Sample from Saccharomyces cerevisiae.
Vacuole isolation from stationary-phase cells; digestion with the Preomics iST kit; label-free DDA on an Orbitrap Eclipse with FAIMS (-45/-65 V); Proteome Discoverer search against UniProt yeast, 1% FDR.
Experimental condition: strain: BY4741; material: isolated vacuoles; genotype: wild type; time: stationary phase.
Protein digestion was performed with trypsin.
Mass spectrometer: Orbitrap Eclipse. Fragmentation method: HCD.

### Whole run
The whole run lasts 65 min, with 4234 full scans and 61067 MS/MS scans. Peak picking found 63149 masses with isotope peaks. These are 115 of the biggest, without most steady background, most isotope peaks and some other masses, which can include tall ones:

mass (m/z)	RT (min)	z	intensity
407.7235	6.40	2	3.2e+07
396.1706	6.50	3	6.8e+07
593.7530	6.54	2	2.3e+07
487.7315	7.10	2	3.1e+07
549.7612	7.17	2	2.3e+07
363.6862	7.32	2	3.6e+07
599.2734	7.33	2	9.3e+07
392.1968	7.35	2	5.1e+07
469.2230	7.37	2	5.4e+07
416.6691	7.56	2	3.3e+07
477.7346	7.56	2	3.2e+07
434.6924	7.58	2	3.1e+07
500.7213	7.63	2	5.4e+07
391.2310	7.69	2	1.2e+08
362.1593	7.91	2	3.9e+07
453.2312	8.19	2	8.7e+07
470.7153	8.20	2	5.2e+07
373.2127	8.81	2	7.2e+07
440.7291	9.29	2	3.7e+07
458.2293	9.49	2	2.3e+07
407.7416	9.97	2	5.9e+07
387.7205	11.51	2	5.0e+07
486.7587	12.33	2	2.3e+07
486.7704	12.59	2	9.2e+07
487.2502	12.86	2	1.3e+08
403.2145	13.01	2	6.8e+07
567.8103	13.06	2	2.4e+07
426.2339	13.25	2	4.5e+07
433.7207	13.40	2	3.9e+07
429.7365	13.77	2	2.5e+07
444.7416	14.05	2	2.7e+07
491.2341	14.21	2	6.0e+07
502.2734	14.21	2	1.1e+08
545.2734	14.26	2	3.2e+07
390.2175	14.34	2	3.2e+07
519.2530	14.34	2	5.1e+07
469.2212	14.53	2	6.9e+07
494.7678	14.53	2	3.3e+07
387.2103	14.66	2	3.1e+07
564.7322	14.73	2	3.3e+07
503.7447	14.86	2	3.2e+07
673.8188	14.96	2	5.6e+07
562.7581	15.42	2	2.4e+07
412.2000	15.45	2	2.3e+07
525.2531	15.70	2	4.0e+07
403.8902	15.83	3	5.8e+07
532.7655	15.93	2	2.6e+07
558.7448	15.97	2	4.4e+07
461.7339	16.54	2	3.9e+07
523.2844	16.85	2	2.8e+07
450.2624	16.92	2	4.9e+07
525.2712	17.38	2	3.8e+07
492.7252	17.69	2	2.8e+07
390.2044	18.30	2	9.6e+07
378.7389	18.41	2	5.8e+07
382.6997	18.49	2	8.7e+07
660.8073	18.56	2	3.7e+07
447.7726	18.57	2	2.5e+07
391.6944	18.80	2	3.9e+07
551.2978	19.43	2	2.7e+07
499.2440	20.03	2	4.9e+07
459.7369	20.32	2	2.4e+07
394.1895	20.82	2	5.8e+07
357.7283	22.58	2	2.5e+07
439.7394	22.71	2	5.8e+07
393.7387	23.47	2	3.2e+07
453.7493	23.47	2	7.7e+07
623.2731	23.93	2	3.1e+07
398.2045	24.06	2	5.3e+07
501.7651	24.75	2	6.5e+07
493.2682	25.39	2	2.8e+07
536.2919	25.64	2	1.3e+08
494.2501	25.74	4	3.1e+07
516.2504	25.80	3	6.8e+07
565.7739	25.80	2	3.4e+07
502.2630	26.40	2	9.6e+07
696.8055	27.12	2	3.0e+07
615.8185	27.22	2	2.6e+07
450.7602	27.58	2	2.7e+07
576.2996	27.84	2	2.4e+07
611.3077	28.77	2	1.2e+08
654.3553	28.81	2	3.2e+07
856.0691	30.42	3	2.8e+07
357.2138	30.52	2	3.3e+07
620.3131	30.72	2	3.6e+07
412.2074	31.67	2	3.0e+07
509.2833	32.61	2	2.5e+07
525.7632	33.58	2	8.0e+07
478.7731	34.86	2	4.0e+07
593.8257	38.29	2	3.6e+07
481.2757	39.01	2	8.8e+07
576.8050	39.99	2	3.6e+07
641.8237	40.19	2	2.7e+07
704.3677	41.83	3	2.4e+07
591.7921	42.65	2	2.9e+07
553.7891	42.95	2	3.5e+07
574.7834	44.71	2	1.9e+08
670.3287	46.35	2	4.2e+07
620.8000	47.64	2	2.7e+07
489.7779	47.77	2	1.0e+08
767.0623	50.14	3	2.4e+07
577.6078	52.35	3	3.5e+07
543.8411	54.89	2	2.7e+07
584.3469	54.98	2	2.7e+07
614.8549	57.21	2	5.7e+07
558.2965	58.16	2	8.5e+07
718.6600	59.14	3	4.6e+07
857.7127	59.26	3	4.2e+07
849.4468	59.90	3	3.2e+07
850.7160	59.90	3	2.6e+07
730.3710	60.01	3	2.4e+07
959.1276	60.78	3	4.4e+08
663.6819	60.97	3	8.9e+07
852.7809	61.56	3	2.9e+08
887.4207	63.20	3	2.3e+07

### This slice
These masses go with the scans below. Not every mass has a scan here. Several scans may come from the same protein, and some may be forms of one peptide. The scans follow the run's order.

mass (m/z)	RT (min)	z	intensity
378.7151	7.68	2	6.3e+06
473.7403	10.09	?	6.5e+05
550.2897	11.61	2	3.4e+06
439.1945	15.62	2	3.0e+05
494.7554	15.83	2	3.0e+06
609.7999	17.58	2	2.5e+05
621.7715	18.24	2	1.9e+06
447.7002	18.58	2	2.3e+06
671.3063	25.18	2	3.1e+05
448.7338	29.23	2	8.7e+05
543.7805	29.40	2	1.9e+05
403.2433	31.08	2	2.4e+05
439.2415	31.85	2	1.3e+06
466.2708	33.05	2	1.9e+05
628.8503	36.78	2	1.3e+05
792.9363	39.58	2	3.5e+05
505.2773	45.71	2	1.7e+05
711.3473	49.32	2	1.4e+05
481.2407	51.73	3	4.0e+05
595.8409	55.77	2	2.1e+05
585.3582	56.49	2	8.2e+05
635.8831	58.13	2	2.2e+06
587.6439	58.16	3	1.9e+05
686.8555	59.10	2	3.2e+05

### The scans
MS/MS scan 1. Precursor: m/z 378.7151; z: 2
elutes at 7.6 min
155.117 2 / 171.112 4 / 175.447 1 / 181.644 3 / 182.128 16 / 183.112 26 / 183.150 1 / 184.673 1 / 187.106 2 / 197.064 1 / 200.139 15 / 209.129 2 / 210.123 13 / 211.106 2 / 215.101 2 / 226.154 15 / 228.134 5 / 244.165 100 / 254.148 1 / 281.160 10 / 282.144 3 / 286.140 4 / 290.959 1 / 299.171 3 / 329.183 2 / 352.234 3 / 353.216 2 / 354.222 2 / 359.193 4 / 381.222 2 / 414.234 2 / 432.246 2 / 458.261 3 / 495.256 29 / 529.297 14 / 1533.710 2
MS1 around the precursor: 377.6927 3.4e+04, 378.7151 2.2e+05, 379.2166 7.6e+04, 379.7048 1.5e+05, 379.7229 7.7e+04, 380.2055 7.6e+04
Peak identities:
* 244.165 = y2 +PK
* 359.193 = y3 +D
* 458.261 = y4 +V
* 529.297 = y5 +A
* 228.134 = b2 +QV
* 299.171 = b3 +A
* 226.154 = y2-H2O
* 210.123 = b2-H2O
* 211.106 = b2-NH3
* 281.160 = b3-H2O
* 282.144 = b3-NH3
* 495.256 = b5-H2O
* 200.139 = a2
* 171.112 = internal VA
* 187.106 = internal VD-CO
* 215.101 = internal VD
* 286.140 = internal AVD
Peptide call: QVAVDPK 99%
From: Vacuolar protein sorting-associated protein 1 (VPS1, P21576)

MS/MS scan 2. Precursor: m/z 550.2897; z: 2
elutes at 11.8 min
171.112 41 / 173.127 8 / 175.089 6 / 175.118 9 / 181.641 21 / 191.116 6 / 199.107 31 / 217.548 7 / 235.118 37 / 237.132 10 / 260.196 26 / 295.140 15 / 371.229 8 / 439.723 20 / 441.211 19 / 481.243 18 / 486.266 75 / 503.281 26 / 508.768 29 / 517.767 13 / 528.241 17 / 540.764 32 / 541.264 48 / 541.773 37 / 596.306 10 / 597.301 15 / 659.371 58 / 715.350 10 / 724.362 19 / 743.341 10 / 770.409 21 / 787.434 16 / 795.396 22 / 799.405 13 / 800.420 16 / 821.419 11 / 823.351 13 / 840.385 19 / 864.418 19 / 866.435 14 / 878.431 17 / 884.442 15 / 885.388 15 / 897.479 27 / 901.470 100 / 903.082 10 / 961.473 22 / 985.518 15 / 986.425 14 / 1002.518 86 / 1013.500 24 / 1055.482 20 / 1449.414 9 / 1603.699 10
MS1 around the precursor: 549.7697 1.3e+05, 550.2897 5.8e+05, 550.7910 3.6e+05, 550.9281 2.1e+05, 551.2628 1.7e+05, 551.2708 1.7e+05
Peak identities:
* 260.196 = y2 +LK
* 503.281 = y4 +NE
* 659.371 = y6 +GV
* 787.434 = y7 +Q
* 901.470 = y8 +N
* 1002.518 = y9 +T
* 199.107 = b2 +PT
* 441.211 = b4 +NQ
* 597.301 = b6 +GV
* 840.385 = b8 +NE
* 371.229 = y3-H2O
* 770.409 = y7-NH3
* 884.442 = y8-NH3
* 295.140 = b3-H2O
* 823.351 = b8-NH3
* 171.112 = a2
* 541.773 = precursor-NH3++
Peptide call: PTNQGVNELK 99%
From: Large ribosomal subunit protein eL15A (RPL15A, P05748) (or a close relative)

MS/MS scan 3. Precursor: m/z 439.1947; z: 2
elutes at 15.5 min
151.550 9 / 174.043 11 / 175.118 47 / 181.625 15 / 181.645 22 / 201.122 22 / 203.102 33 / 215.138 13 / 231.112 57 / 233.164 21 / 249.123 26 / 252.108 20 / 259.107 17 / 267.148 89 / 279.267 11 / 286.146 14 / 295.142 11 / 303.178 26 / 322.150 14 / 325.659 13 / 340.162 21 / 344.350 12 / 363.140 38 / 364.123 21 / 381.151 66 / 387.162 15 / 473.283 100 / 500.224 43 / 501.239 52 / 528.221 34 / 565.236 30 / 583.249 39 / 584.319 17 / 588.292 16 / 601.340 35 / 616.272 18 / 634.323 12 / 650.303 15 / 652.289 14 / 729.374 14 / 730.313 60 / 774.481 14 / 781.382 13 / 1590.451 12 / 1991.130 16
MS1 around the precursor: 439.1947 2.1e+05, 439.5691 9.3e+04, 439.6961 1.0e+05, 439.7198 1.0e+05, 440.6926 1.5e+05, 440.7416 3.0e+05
Peak identities:
* 203.102 = y2 +PS
* 340.162 = y3 +H
* 583.249 = y5 +EN
* 730.313 = y6 +F
* 295.142 = b2 +FF
* 322.150 = y3-H2O
* 565.236 = y5-H2O
* 267.148 = a2
* 363.140 = internal ENH-H2O
* 381.151 = internal ENH
* 528.221 = internal FENH
Peptide call: FFENHPS 95%
From: Vacuolar protein sorting-associated protein 1 (VPS1, P21576)

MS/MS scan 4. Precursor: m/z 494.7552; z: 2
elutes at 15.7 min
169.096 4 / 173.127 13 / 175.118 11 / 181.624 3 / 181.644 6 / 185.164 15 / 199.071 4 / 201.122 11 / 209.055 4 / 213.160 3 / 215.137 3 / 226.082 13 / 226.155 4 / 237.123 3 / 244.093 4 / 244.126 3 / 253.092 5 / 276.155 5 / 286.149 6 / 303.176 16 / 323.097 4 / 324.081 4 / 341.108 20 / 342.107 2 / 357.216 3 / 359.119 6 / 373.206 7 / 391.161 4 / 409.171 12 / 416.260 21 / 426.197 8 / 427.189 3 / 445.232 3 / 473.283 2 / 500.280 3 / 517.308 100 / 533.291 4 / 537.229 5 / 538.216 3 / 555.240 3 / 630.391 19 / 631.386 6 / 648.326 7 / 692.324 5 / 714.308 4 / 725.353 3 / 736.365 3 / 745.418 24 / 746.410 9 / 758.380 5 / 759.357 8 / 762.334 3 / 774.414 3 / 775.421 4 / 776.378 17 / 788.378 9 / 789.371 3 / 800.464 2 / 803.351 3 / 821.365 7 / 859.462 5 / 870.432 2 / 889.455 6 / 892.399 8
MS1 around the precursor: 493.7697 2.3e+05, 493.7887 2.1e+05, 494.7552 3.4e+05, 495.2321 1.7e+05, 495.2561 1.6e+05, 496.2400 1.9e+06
Peak identities:
* 175.118 = y1 +R
* 303.176 = y2 +Q
* 416.260 = y3 +I
* 517.308 = y4 +T
* 630.391 = y5 +I
* 745.418 = y6 +D
* 859.462 = y7 +N
* 244.093 = b2 +EN
* 359.119 = b3 +D
* 286.149 = y2-NH3
* 500.280 = y4-NH3
* 226.082 = b2-H2O
* 341.108 = b3-H2O
* 555.240 = b5-H2O
* 215.137 = internal IT
Peptide call: ENDITIQR 99%
From: Vacuolar protein sorting-associated protein 1 (VPS1, P21576)

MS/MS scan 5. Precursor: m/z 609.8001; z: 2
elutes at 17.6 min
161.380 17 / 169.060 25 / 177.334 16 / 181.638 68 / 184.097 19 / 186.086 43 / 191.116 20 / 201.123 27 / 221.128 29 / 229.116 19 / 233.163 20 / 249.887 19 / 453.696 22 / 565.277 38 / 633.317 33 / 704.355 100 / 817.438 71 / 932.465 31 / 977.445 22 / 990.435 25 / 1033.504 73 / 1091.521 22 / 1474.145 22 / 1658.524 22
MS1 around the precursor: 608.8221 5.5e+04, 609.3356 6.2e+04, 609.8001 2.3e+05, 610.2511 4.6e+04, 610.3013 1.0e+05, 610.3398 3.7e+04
Peak identities:
* 633.317 = y6
* 704.355 = y7 +A
* 817.438 = y8 +L
* 932.465 = y9 +D
* 1033.504 = y10 +T
* 186.086 = b2 +AN
* 565.277 = y11-H2O++
* 169.060 = b2-NH3
* 201.123 = internal DL-CO
* 229.116 = internal DL
Peptide call: ANTDLANSDGLK 90%
From: Vacuolar protein sorting-associated protein 1 (VPS1, P21576)

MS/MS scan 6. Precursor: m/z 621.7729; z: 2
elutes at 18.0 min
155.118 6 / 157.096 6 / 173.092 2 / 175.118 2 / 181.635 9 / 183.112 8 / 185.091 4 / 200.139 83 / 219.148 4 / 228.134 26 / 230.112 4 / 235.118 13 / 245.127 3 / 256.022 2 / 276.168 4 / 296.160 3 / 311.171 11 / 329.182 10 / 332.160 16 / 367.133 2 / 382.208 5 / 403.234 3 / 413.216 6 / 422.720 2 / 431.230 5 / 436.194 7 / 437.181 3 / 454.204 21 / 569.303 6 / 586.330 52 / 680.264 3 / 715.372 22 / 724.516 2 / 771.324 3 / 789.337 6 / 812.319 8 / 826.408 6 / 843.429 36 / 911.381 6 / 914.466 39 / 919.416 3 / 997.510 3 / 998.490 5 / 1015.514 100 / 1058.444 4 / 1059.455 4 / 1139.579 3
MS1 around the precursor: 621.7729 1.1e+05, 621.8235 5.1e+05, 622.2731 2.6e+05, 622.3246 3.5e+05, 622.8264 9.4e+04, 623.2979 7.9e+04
Peak identities:
* 454.204 = y4
* 812.319 = y7 +NED
* 911.381 = y8 +V
* 1058.444 = y9 +F
* 185.091 = b2 +SP
* 332.160 = b3 +F
* 431.230 = b4 +V
* 789.337 = b7 +NED
* 436.194 = y4-H2O
* 437.181 = y4-NH3
* 680.264 = y6-H2O
* 413.216 = b4-H2O
* 771.324 = b7-H2O
* 157.096 = a2
* 403.234 = a4
* 1059.455 = y9 iso1
Peptide call: SPFVNEDPHSN 70%
From: cAMP-dependent protein kinase regulatory subunit (BCY1, P07278), if the peptide is right

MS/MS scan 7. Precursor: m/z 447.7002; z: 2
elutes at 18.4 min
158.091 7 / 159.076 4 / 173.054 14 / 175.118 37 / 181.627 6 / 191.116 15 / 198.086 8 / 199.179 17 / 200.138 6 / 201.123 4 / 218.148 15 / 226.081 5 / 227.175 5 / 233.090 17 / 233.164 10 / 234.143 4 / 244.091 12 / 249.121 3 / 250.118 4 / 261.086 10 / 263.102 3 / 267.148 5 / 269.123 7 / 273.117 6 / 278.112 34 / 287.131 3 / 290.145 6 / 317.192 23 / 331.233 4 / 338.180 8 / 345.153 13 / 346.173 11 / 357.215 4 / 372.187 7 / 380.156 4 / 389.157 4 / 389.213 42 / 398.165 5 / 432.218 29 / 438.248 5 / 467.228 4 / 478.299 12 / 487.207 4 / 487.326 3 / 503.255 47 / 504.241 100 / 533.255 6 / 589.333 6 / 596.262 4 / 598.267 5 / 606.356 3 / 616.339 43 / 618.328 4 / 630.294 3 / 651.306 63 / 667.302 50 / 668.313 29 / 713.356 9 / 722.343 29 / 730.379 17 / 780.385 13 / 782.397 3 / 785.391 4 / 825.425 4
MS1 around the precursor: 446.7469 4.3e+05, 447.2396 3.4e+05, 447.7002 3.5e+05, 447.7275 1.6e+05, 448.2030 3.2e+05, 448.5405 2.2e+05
Peak identities:
* 175.118 = y1 +R
* 290.145 = y2 +D
* 389.213 = y3 +V
* 504.241 = y4 +D
* 651.306 = y5 +F
* 722.343 = y6 +A
* 173.054 = b2 +GD
* 244.091 = b3 +A
* 158.091 = y1-NH3
* 273.117 = y2-NH3
* 372.187 = y3-NH3
* 487.207 = y4-NH3
* 226.081 = b3-H2O
Peptide call: GDAFDVDR 99%
From: Large ribosomal subunit protein uL1A (RPL1A, P0CX43)

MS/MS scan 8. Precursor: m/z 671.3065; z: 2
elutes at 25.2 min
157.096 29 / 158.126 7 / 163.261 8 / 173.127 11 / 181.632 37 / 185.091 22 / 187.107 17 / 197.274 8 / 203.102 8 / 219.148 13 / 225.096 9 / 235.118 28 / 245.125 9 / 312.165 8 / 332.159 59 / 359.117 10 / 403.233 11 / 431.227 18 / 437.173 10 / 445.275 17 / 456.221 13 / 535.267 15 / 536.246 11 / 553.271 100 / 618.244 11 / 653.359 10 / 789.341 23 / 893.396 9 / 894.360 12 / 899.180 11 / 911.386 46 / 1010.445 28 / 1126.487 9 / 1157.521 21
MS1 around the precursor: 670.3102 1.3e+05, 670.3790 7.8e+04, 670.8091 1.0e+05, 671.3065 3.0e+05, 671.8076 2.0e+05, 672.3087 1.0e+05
Peak identities:
* 456.221 = y4
* 553.271 = y5 +P
* 911.386 = y8 +NED
* 1010.445 = y9 +V
* 1157.521 = y10 +F
* 185.091 = b2 +SP
* 332.159 = b3 +F
* 431.227 = b4 +V
* 789.341 = b7 +NED
* 535.267 = y5-H2O
* 536.246 = y5-NH3
* 894.360 = y8-NH3
* 157.096 = a2
* 403.233 = a4
* 225.096 = internal HS
* 235.118 = internal PH
* 359.117 = internal NED
Peptide call: SPFVNEDPHSNV 90%
From: cAMP-dependent protein kinase regulatory subunit (BCY1, P07278)

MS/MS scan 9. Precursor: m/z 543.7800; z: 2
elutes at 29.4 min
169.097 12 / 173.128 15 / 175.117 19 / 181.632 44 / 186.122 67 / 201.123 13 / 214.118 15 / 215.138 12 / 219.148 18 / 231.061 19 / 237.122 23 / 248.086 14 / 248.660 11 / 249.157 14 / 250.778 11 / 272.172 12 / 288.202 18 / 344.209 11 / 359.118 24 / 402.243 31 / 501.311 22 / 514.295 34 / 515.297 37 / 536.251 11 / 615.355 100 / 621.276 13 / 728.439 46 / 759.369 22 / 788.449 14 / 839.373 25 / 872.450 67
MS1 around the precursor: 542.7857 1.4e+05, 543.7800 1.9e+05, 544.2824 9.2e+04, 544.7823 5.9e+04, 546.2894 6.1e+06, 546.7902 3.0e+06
Peak identities:
* 175.117 = y1 +R
* 288.202 = y2 +L
* 402.243 = y3 +N
* 501.311 = y4 +V
* 615.355 = y5 +N
* 728.439 = y6 +L
* 231.061 = b2 +DD
* 359.118 = b3 +Q
Peptide call: DDQLNVNLR 99%
From: Putative glycosyltransferase HOC1 (HOC1, P47124)

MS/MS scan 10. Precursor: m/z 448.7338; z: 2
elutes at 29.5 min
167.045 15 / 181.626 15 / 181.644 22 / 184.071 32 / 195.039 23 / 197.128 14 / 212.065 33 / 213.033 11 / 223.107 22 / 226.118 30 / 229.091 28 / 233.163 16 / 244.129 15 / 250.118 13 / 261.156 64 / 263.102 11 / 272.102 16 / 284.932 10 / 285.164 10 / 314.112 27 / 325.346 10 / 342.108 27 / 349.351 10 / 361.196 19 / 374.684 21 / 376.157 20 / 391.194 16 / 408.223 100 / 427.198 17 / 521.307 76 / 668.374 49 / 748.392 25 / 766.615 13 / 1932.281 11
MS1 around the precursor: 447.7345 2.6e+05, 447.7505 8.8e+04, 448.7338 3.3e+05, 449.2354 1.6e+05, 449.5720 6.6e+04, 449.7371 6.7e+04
Peak identities:
* 261.156 = y2 +NK
* 408.223 = y3 +F
* 521.307 = y4 +L
* 668.374 = y5 +F
* 229.091 = b2 +NN
* 376.157 = b3 +F
* 244.129 = y2-NH3
* 391.194 = y3-NH3
* 212.065 = b2-NH3
Peptide call: NNFLFNK 98%
From: cAMP-dependent protein kinase regulatory subunit (BCY1, P07278)

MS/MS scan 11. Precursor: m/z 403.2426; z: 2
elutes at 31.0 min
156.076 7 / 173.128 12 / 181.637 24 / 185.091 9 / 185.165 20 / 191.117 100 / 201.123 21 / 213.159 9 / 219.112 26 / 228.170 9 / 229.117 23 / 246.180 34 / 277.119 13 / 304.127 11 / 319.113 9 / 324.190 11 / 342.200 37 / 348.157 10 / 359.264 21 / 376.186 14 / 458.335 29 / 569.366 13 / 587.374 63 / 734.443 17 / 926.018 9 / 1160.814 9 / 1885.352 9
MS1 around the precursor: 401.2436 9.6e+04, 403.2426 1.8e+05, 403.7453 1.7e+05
Peak identities:
* 246.180 = y2 +VK
* 359.264 = y3 +L
* 458.335 = y4 +V
* 587.374 = y5 +E
* 734.443 = y6 +F
* 219.112 = b2 +AF
* 348.157 = b3 +E
* 228.170 = y2-H2O
* 569.366 = y5-H2O
* 191.117 = a2
* 185.165 = internal VL-CO
* 201.123 = internal EV-CO
* 213.159 = internal VL
* 229.117 = internal EV
* 277.119 = internal FE
* 324.190 = internal EVL-H2O
* 342.200 = internal EVL
* 376.186 = internal FEV
Peptide call: AFEVLVK 99%
From: Vacuolar protein sorting-associated protein 1 (VPS1, P21576)

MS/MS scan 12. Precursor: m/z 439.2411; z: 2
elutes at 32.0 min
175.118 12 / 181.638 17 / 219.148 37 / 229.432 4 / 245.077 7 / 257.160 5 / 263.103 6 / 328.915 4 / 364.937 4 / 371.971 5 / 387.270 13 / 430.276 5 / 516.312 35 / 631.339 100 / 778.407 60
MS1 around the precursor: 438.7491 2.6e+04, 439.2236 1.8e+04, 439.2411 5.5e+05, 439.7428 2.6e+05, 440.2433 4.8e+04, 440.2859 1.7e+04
Peak identities:
* 175.118 = y1 +R
* 387.270 = y3 +LV
* 516.312 = y4 +E
* 631.339 = y5 +D
* 778.407 = y6 +F
* 257.160 = y2-NH3
* 219.148 = a2
* 245.077 = internal DE
* 263.103 = internal FD
Peptide call: VFDELVR 99%
From: Vacuolar protein sorting-associated protein 1 (VPS1, P21576)

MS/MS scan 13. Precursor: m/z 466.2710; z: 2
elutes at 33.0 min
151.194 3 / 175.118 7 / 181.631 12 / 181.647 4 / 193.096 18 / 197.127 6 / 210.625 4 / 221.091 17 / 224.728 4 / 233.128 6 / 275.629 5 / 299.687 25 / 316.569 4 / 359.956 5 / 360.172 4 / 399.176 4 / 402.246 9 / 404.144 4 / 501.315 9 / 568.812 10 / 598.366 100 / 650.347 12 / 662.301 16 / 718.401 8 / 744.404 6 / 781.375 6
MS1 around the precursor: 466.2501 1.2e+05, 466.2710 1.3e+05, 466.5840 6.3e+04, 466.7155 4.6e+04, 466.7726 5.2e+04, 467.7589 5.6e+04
Peak identities:
* 175.118 = y1 +R
* 402.246 = y3 +IN
* 501.315 = y4 +V
* 598.366 = y5 +P
* 299.687 = y5++
* 221.091 = b2 +GY
* 193.096 = a2
* 197.127 = internal PV
Peptide call: GYIPVINR 99%
From: Vacuolar protein sorting-associated protein 1 (VPS1, P21576)

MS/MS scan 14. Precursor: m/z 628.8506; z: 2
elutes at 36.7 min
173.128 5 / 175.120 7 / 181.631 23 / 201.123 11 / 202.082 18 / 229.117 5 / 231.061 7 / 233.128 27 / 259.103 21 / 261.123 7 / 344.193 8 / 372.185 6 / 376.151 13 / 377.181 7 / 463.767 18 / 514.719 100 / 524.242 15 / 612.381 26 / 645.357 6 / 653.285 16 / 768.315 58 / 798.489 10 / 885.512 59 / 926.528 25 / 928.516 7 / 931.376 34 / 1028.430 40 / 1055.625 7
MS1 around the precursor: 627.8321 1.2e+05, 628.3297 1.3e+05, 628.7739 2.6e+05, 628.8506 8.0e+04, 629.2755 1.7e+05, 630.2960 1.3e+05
Peak identities:
* 175.120 = y1 +R
* 612.381 = y5
* 798.489 = y7 +SV
* 885.512 = y8 +S
* 1055.625 = y10 +GI
* 202.082 = b2 +NS
* 259.103 = b3 +G
* 372.185 = b4 +I
* 344.193 = a4
Peptide call: NSGISSVPINLR 99%
From: Vacuolar protein sorting-associated protein 1 (VPS1, P21576)

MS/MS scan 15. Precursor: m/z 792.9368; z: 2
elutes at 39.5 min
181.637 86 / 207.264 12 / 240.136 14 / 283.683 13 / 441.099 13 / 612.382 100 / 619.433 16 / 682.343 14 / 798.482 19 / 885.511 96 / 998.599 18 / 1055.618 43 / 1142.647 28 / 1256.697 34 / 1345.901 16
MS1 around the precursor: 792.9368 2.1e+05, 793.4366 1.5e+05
Compared with scan 14, the neutral mass is about 328.17 Da heavier. Shared peaks include scan 14's y5, y7, y8 and y10.
Peak identities:
* 612.382 = y5
* 798.482 = y7 +SV
* 885.511 = y8 +S
* 998.599 = y9 +I
* 1055.618 = y10 +G
* 1142.647 = y11 +S
* 1256.697 = y12 +N
* 240.136 = b3-H2O
Peptide call: VTGANSGISSVPINLR 90%
From: Vacuolar protein sorting-associated protein 1 (VPS1, P21576)

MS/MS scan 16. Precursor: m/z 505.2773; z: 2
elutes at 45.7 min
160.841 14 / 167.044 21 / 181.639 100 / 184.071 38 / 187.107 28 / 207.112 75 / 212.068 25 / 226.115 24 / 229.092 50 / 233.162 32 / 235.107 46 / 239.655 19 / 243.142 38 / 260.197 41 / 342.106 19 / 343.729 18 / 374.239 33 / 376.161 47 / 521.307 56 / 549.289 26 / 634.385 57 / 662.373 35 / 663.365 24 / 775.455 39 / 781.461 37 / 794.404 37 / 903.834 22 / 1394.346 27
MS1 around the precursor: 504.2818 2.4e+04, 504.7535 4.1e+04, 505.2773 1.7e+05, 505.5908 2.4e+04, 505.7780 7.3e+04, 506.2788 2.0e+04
Against scan 10, this peptide measures about 113.09 Da heavier. The peaks in common include scan 10's b2 and b3. Moved by the same mass: scan 10's y2 to 374.239 (y3 here), y3 to 521.307 (y4 here), y5 to 781.461 (y6 here).
Peak identities:
* 260.197 = y2 +KL
* 374.239 = y3 +N
* 521.307 = y4 +F
* 781.461 = y6 +FL
* 229.092 = b2 +NN
* 376.161 = b3 +F
* 212.068 = b2-NH3
Peptide call: NNFLFNKL 99%
From: cAMP-dependent protein kinase regulatory subunit (BCY1, P07278)

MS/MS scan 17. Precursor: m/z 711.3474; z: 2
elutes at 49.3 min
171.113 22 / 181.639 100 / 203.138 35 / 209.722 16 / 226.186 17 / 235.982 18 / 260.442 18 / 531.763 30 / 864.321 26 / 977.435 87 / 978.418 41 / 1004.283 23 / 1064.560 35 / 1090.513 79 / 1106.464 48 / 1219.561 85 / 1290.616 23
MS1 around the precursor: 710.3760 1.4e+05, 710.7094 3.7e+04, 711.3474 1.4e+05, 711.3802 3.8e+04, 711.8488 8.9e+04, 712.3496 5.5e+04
Peak identities:
* 203.138 = y2 +AL
* 977.435 = b11
* 1106.464 = b12 +E
* 1219.561 = b13 +L
* 1290.616 = b14 +A
Peptide call: VNSSGPGSSFGELAL 70%
From: cAMP-dependent protein kinase regulatory subunit (BCY1, P07278), if the peptide is right

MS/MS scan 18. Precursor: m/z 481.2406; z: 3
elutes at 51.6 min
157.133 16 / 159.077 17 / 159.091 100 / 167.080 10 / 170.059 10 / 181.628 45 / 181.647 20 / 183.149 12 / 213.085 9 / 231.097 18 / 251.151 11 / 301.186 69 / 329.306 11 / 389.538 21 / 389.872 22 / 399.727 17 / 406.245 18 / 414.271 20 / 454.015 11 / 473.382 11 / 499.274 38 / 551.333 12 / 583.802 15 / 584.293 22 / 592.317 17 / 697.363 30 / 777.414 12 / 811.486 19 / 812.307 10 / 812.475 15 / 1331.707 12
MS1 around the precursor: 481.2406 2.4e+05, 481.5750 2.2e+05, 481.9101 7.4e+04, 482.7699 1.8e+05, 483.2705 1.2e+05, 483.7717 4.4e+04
Peak identities:
* 301.186 = y3 +PGK
* 414.271 = y4 +L
* 551.333 = y5 +H
* 811.486 = y7 +FL
* 406.245 = y7++
* 499.274 = y9++ +GE
* 592.317 = y10++ +W
* 583.802 = y10-NH3++
* 231.097 = a2
* 251.151 = internal LH
* 159.091 = imm(W)
Peptide call: EEWGEFLHLPGK 99%
From: Vacuolar protein sorting-associated protein 1 (VPS1, P21576)

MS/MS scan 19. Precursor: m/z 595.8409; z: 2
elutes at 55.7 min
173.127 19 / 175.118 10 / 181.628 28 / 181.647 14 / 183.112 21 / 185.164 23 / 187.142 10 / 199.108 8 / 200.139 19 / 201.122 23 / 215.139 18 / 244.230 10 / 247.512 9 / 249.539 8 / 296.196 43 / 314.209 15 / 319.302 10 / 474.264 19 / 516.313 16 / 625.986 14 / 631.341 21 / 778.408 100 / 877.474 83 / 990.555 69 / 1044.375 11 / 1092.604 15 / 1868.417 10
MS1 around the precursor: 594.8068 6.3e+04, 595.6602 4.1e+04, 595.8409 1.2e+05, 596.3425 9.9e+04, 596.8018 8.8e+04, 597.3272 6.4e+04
Against scan 12, the neutral mass is about 313.20 Da heavier. The peaks in common include scan 12's y1, y4, y5 and y6.
Peak identities:
* 175.118 = y1 +R
* 516.313 = y4 +ELV
* 631.341 = y5 +D
* 778.408 = y6 +F
* 877.474 = y7 +V
* 990.555 = y8 +L
* 201.122 = b2 +VT
* 314.209 = b3 +L
* 183.112 = b2-H2O
* 296.196 = b3-H2O
* 173.127 = a2
* 187.142 = internal TL-CO
* 215.139 = internal TL
Peptide call: VTLVFDELVR 99%
From: Vacuolar protein sorting-associated protein 1 (VPS1, P21576)

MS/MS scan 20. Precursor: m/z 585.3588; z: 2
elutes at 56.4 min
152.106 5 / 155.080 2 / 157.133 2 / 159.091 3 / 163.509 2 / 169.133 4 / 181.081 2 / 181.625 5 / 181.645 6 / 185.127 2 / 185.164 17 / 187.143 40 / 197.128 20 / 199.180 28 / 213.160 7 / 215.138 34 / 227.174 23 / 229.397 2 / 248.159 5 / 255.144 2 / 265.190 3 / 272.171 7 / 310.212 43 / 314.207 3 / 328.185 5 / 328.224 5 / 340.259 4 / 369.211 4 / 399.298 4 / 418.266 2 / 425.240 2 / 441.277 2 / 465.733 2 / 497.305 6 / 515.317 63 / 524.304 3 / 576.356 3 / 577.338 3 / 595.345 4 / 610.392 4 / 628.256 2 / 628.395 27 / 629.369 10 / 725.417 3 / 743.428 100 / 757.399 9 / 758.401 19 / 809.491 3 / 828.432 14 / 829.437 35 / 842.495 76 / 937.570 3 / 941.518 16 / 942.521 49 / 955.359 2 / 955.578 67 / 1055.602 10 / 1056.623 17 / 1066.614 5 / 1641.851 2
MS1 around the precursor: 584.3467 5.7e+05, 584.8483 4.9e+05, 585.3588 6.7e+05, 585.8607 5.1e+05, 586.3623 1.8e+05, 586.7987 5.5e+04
Peak identities:
* 248.159 = y2 +TK
* 418.266 = y4 +GL
* 515.317 = y5 +P
* 628.395 = y6 +L
* 743.428 = y7 +D
* 842.495 = y8 +V
* 955.578 = y9 +L
* 1056.623 = y10 +T
* 215.138 = b2 +LT
* 328.224 = b3 +L
* 497.305 = y5-H2O
* 610.392 = y6-H2O
* 725.417 = y7-H2O
* 937.570 = y9-H2O
* 197.128 = b2-H2O
* 310.212 = b3-H2O
* 524.304 = b5-H2O
* 187.143 = a2
* 576.356 = precursor-H2O++
* 155.080 = internal PG
* 185.164 = internal LV-CO
* 213.160 = internal LV
* 314.207 = internal TLV
* 328.185 = internal LVD
* 369.211 = internal PGLT
* 425.240 = internal VDLP
Peptide call: LTLVDLPGLTK 90%; else LTLVDLPGITK 5%
The I/L forms fit the peaks equally well.
From: Vacuolar protein sorting-associated protein 1 (VPS1, P21576) (or a close relative)

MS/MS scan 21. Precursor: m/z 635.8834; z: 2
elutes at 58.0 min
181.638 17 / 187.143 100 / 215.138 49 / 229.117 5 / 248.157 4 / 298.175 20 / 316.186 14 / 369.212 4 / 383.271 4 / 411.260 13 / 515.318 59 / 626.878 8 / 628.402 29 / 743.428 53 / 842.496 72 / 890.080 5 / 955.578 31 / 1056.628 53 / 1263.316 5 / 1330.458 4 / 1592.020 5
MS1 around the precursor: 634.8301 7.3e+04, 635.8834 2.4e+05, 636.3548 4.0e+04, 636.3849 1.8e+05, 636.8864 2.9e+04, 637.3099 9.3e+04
Against scan 20, this peptide measures about 101.05 Da heavier. The peaks in common include scan 20's y2, y5, y6, y7, y8, y9 and y10. Shifted by that mass: scan 20's b2 to 316.186 (b3 here).
Peak identities:
* 248.157 = y2 +TK
* 515.318 = y5 +PGL
* 628.402 = y6 +L
* 743.428 = y7 +D
* 842.496 = y8 +V
* 955.578 = y9 +L
* 1056.628 = y10 +T
* 215.138 = b2 +TL
* 316.186 = b3 +T
* 298.175 = b3-H2O
* 411.260 = b4-H2O
* 187.143 = a2
* 626.878 = precursor-H2O++
* 229.117 = internal DL
* 369.212 = internal PGLT
Peptide call: TLTLVDLPGLTK 99%
From: Vacuolar protein sorting-associated protein 1 (VPS1, P21576)

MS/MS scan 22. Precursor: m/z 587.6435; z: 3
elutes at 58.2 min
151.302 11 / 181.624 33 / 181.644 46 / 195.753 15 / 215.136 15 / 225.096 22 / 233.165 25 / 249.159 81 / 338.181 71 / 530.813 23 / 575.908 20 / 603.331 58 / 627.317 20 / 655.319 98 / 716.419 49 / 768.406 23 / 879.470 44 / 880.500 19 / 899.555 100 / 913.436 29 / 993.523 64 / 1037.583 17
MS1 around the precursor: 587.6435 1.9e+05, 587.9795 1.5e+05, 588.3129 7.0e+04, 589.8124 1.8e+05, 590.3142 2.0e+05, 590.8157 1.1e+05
Peak identities:
* 603.331 = y5
* 716.419 = y6 +L
* 879.470 = y7 +Y
* 993.523 = y8 +N
* 225.096 = b2 +SH
* 338.181 = b3 +I
* 655.319 = b6 +PGY
* 768.406 = b7 +I
Peptide call: SHIPGYINYLDELVK 99%
From: Peroxiredoxin AHP1 (AHP1, P38013)

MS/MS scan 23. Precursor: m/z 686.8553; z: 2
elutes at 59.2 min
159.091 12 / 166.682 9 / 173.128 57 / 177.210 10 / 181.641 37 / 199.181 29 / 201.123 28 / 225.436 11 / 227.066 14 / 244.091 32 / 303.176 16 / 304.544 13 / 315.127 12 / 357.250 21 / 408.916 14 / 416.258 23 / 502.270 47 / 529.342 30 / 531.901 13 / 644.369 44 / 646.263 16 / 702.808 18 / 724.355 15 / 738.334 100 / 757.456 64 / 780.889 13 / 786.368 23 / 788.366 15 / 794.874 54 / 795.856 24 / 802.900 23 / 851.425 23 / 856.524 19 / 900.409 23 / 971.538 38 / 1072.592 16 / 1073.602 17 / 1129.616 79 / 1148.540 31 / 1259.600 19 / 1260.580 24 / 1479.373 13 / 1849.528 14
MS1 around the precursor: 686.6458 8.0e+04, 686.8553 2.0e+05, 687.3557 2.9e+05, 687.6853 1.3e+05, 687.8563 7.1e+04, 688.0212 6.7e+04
Peak identities:
* 303.176 = y3 +AGR
* 416.258 = y4 +L
* 529.342 = y5 +I
* 644.369 = y6 +D
* 757.456 = y7 +I
* 856.524 = y8 +V
* 971.538 = y9 +D
* 1072.592 = y10 +T
* 1129.616 = y11 +G
* 244.091 = b2 +DQ
* 227.066 = b2-NH3
* 1073.602 = y10 iso1
Peptide call: DQGTDVIDILAGR 99%
From: Vacuolar protein sorting-associated protein 1 (VPS1, P21576)

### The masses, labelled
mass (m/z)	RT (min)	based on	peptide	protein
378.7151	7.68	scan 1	QVAVDPK	VPS1
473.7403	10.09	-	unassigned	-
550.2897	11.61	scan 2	PTNQGVNELK	RPL15A (or a close relative)
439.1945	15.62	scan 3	FFENHPS	VPS1
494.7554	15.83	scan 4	ENDITIQR	VPS1
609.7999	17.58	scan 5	ANTDLANSDGLK	VPS1
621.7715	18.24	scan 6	SPFVNEDPHSN (uncertain)	BCY1, if the peptide is right
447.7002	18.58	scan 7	GDAFDVDR	RPL1A
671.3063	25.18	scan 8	SPFVNEDPHSNV	BCY1
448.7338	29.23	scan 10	NNFLFNK	BCY1
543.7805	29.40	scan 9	DDQLNVNLR	HOC1
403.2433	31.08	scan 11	AFEVLVK	VPS1
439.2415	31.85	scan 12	VFDELVR	VPS1
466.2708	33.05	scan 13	GYIPVINR	VPS1
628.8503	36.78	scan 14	NSGISSVPINLR	VPS1
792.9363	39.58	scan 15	VTGANSGISSVPINLR	VPS1
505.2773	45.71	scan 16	NNFLFNKL	BCY1
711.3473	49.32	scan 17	VNSSGPGSSFGELAL (uncertain)	BCY1, if the peptide is right
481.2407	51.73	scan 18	EEWGEFLHLPGK	VPS1
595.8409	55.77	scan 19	VTLVFDELVR	VPS1
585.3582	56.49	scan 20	LTLVDLPGLTK	VPS1 (or a close relative)
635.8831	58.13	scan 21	TLTLVDLPGLTK	VPS1
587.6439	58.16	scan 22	SHIPGYINYLDELVK	AHP1
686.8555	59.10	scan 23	DQGTDVIDILAGR	VPS1

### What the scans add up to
- Scans 1, 3, 4, 5, 11, 12, 13, 14, 15, 18, 19, 20, 21 and 23: 14 peptides of Vacuolar protein sorting-associated protein 1 (VPS1, P21576). These scans cover residues 120-131, 150-165, 173-184, 219-230, 253-265, 272-279, 300-306, 447-453, 467-476, 552-558 and 676-683 of its 704 residues. 1 of the peptides could also come from a close relative.
- Scans 8, 10 and 16: 3 peptides of cAMP-dependent protein kinase regulatory subunit (BCY1, P07278). These scans cover residues 89-100 and 181-188 of its 416 residues. Scans 6 and 17 may belong here too.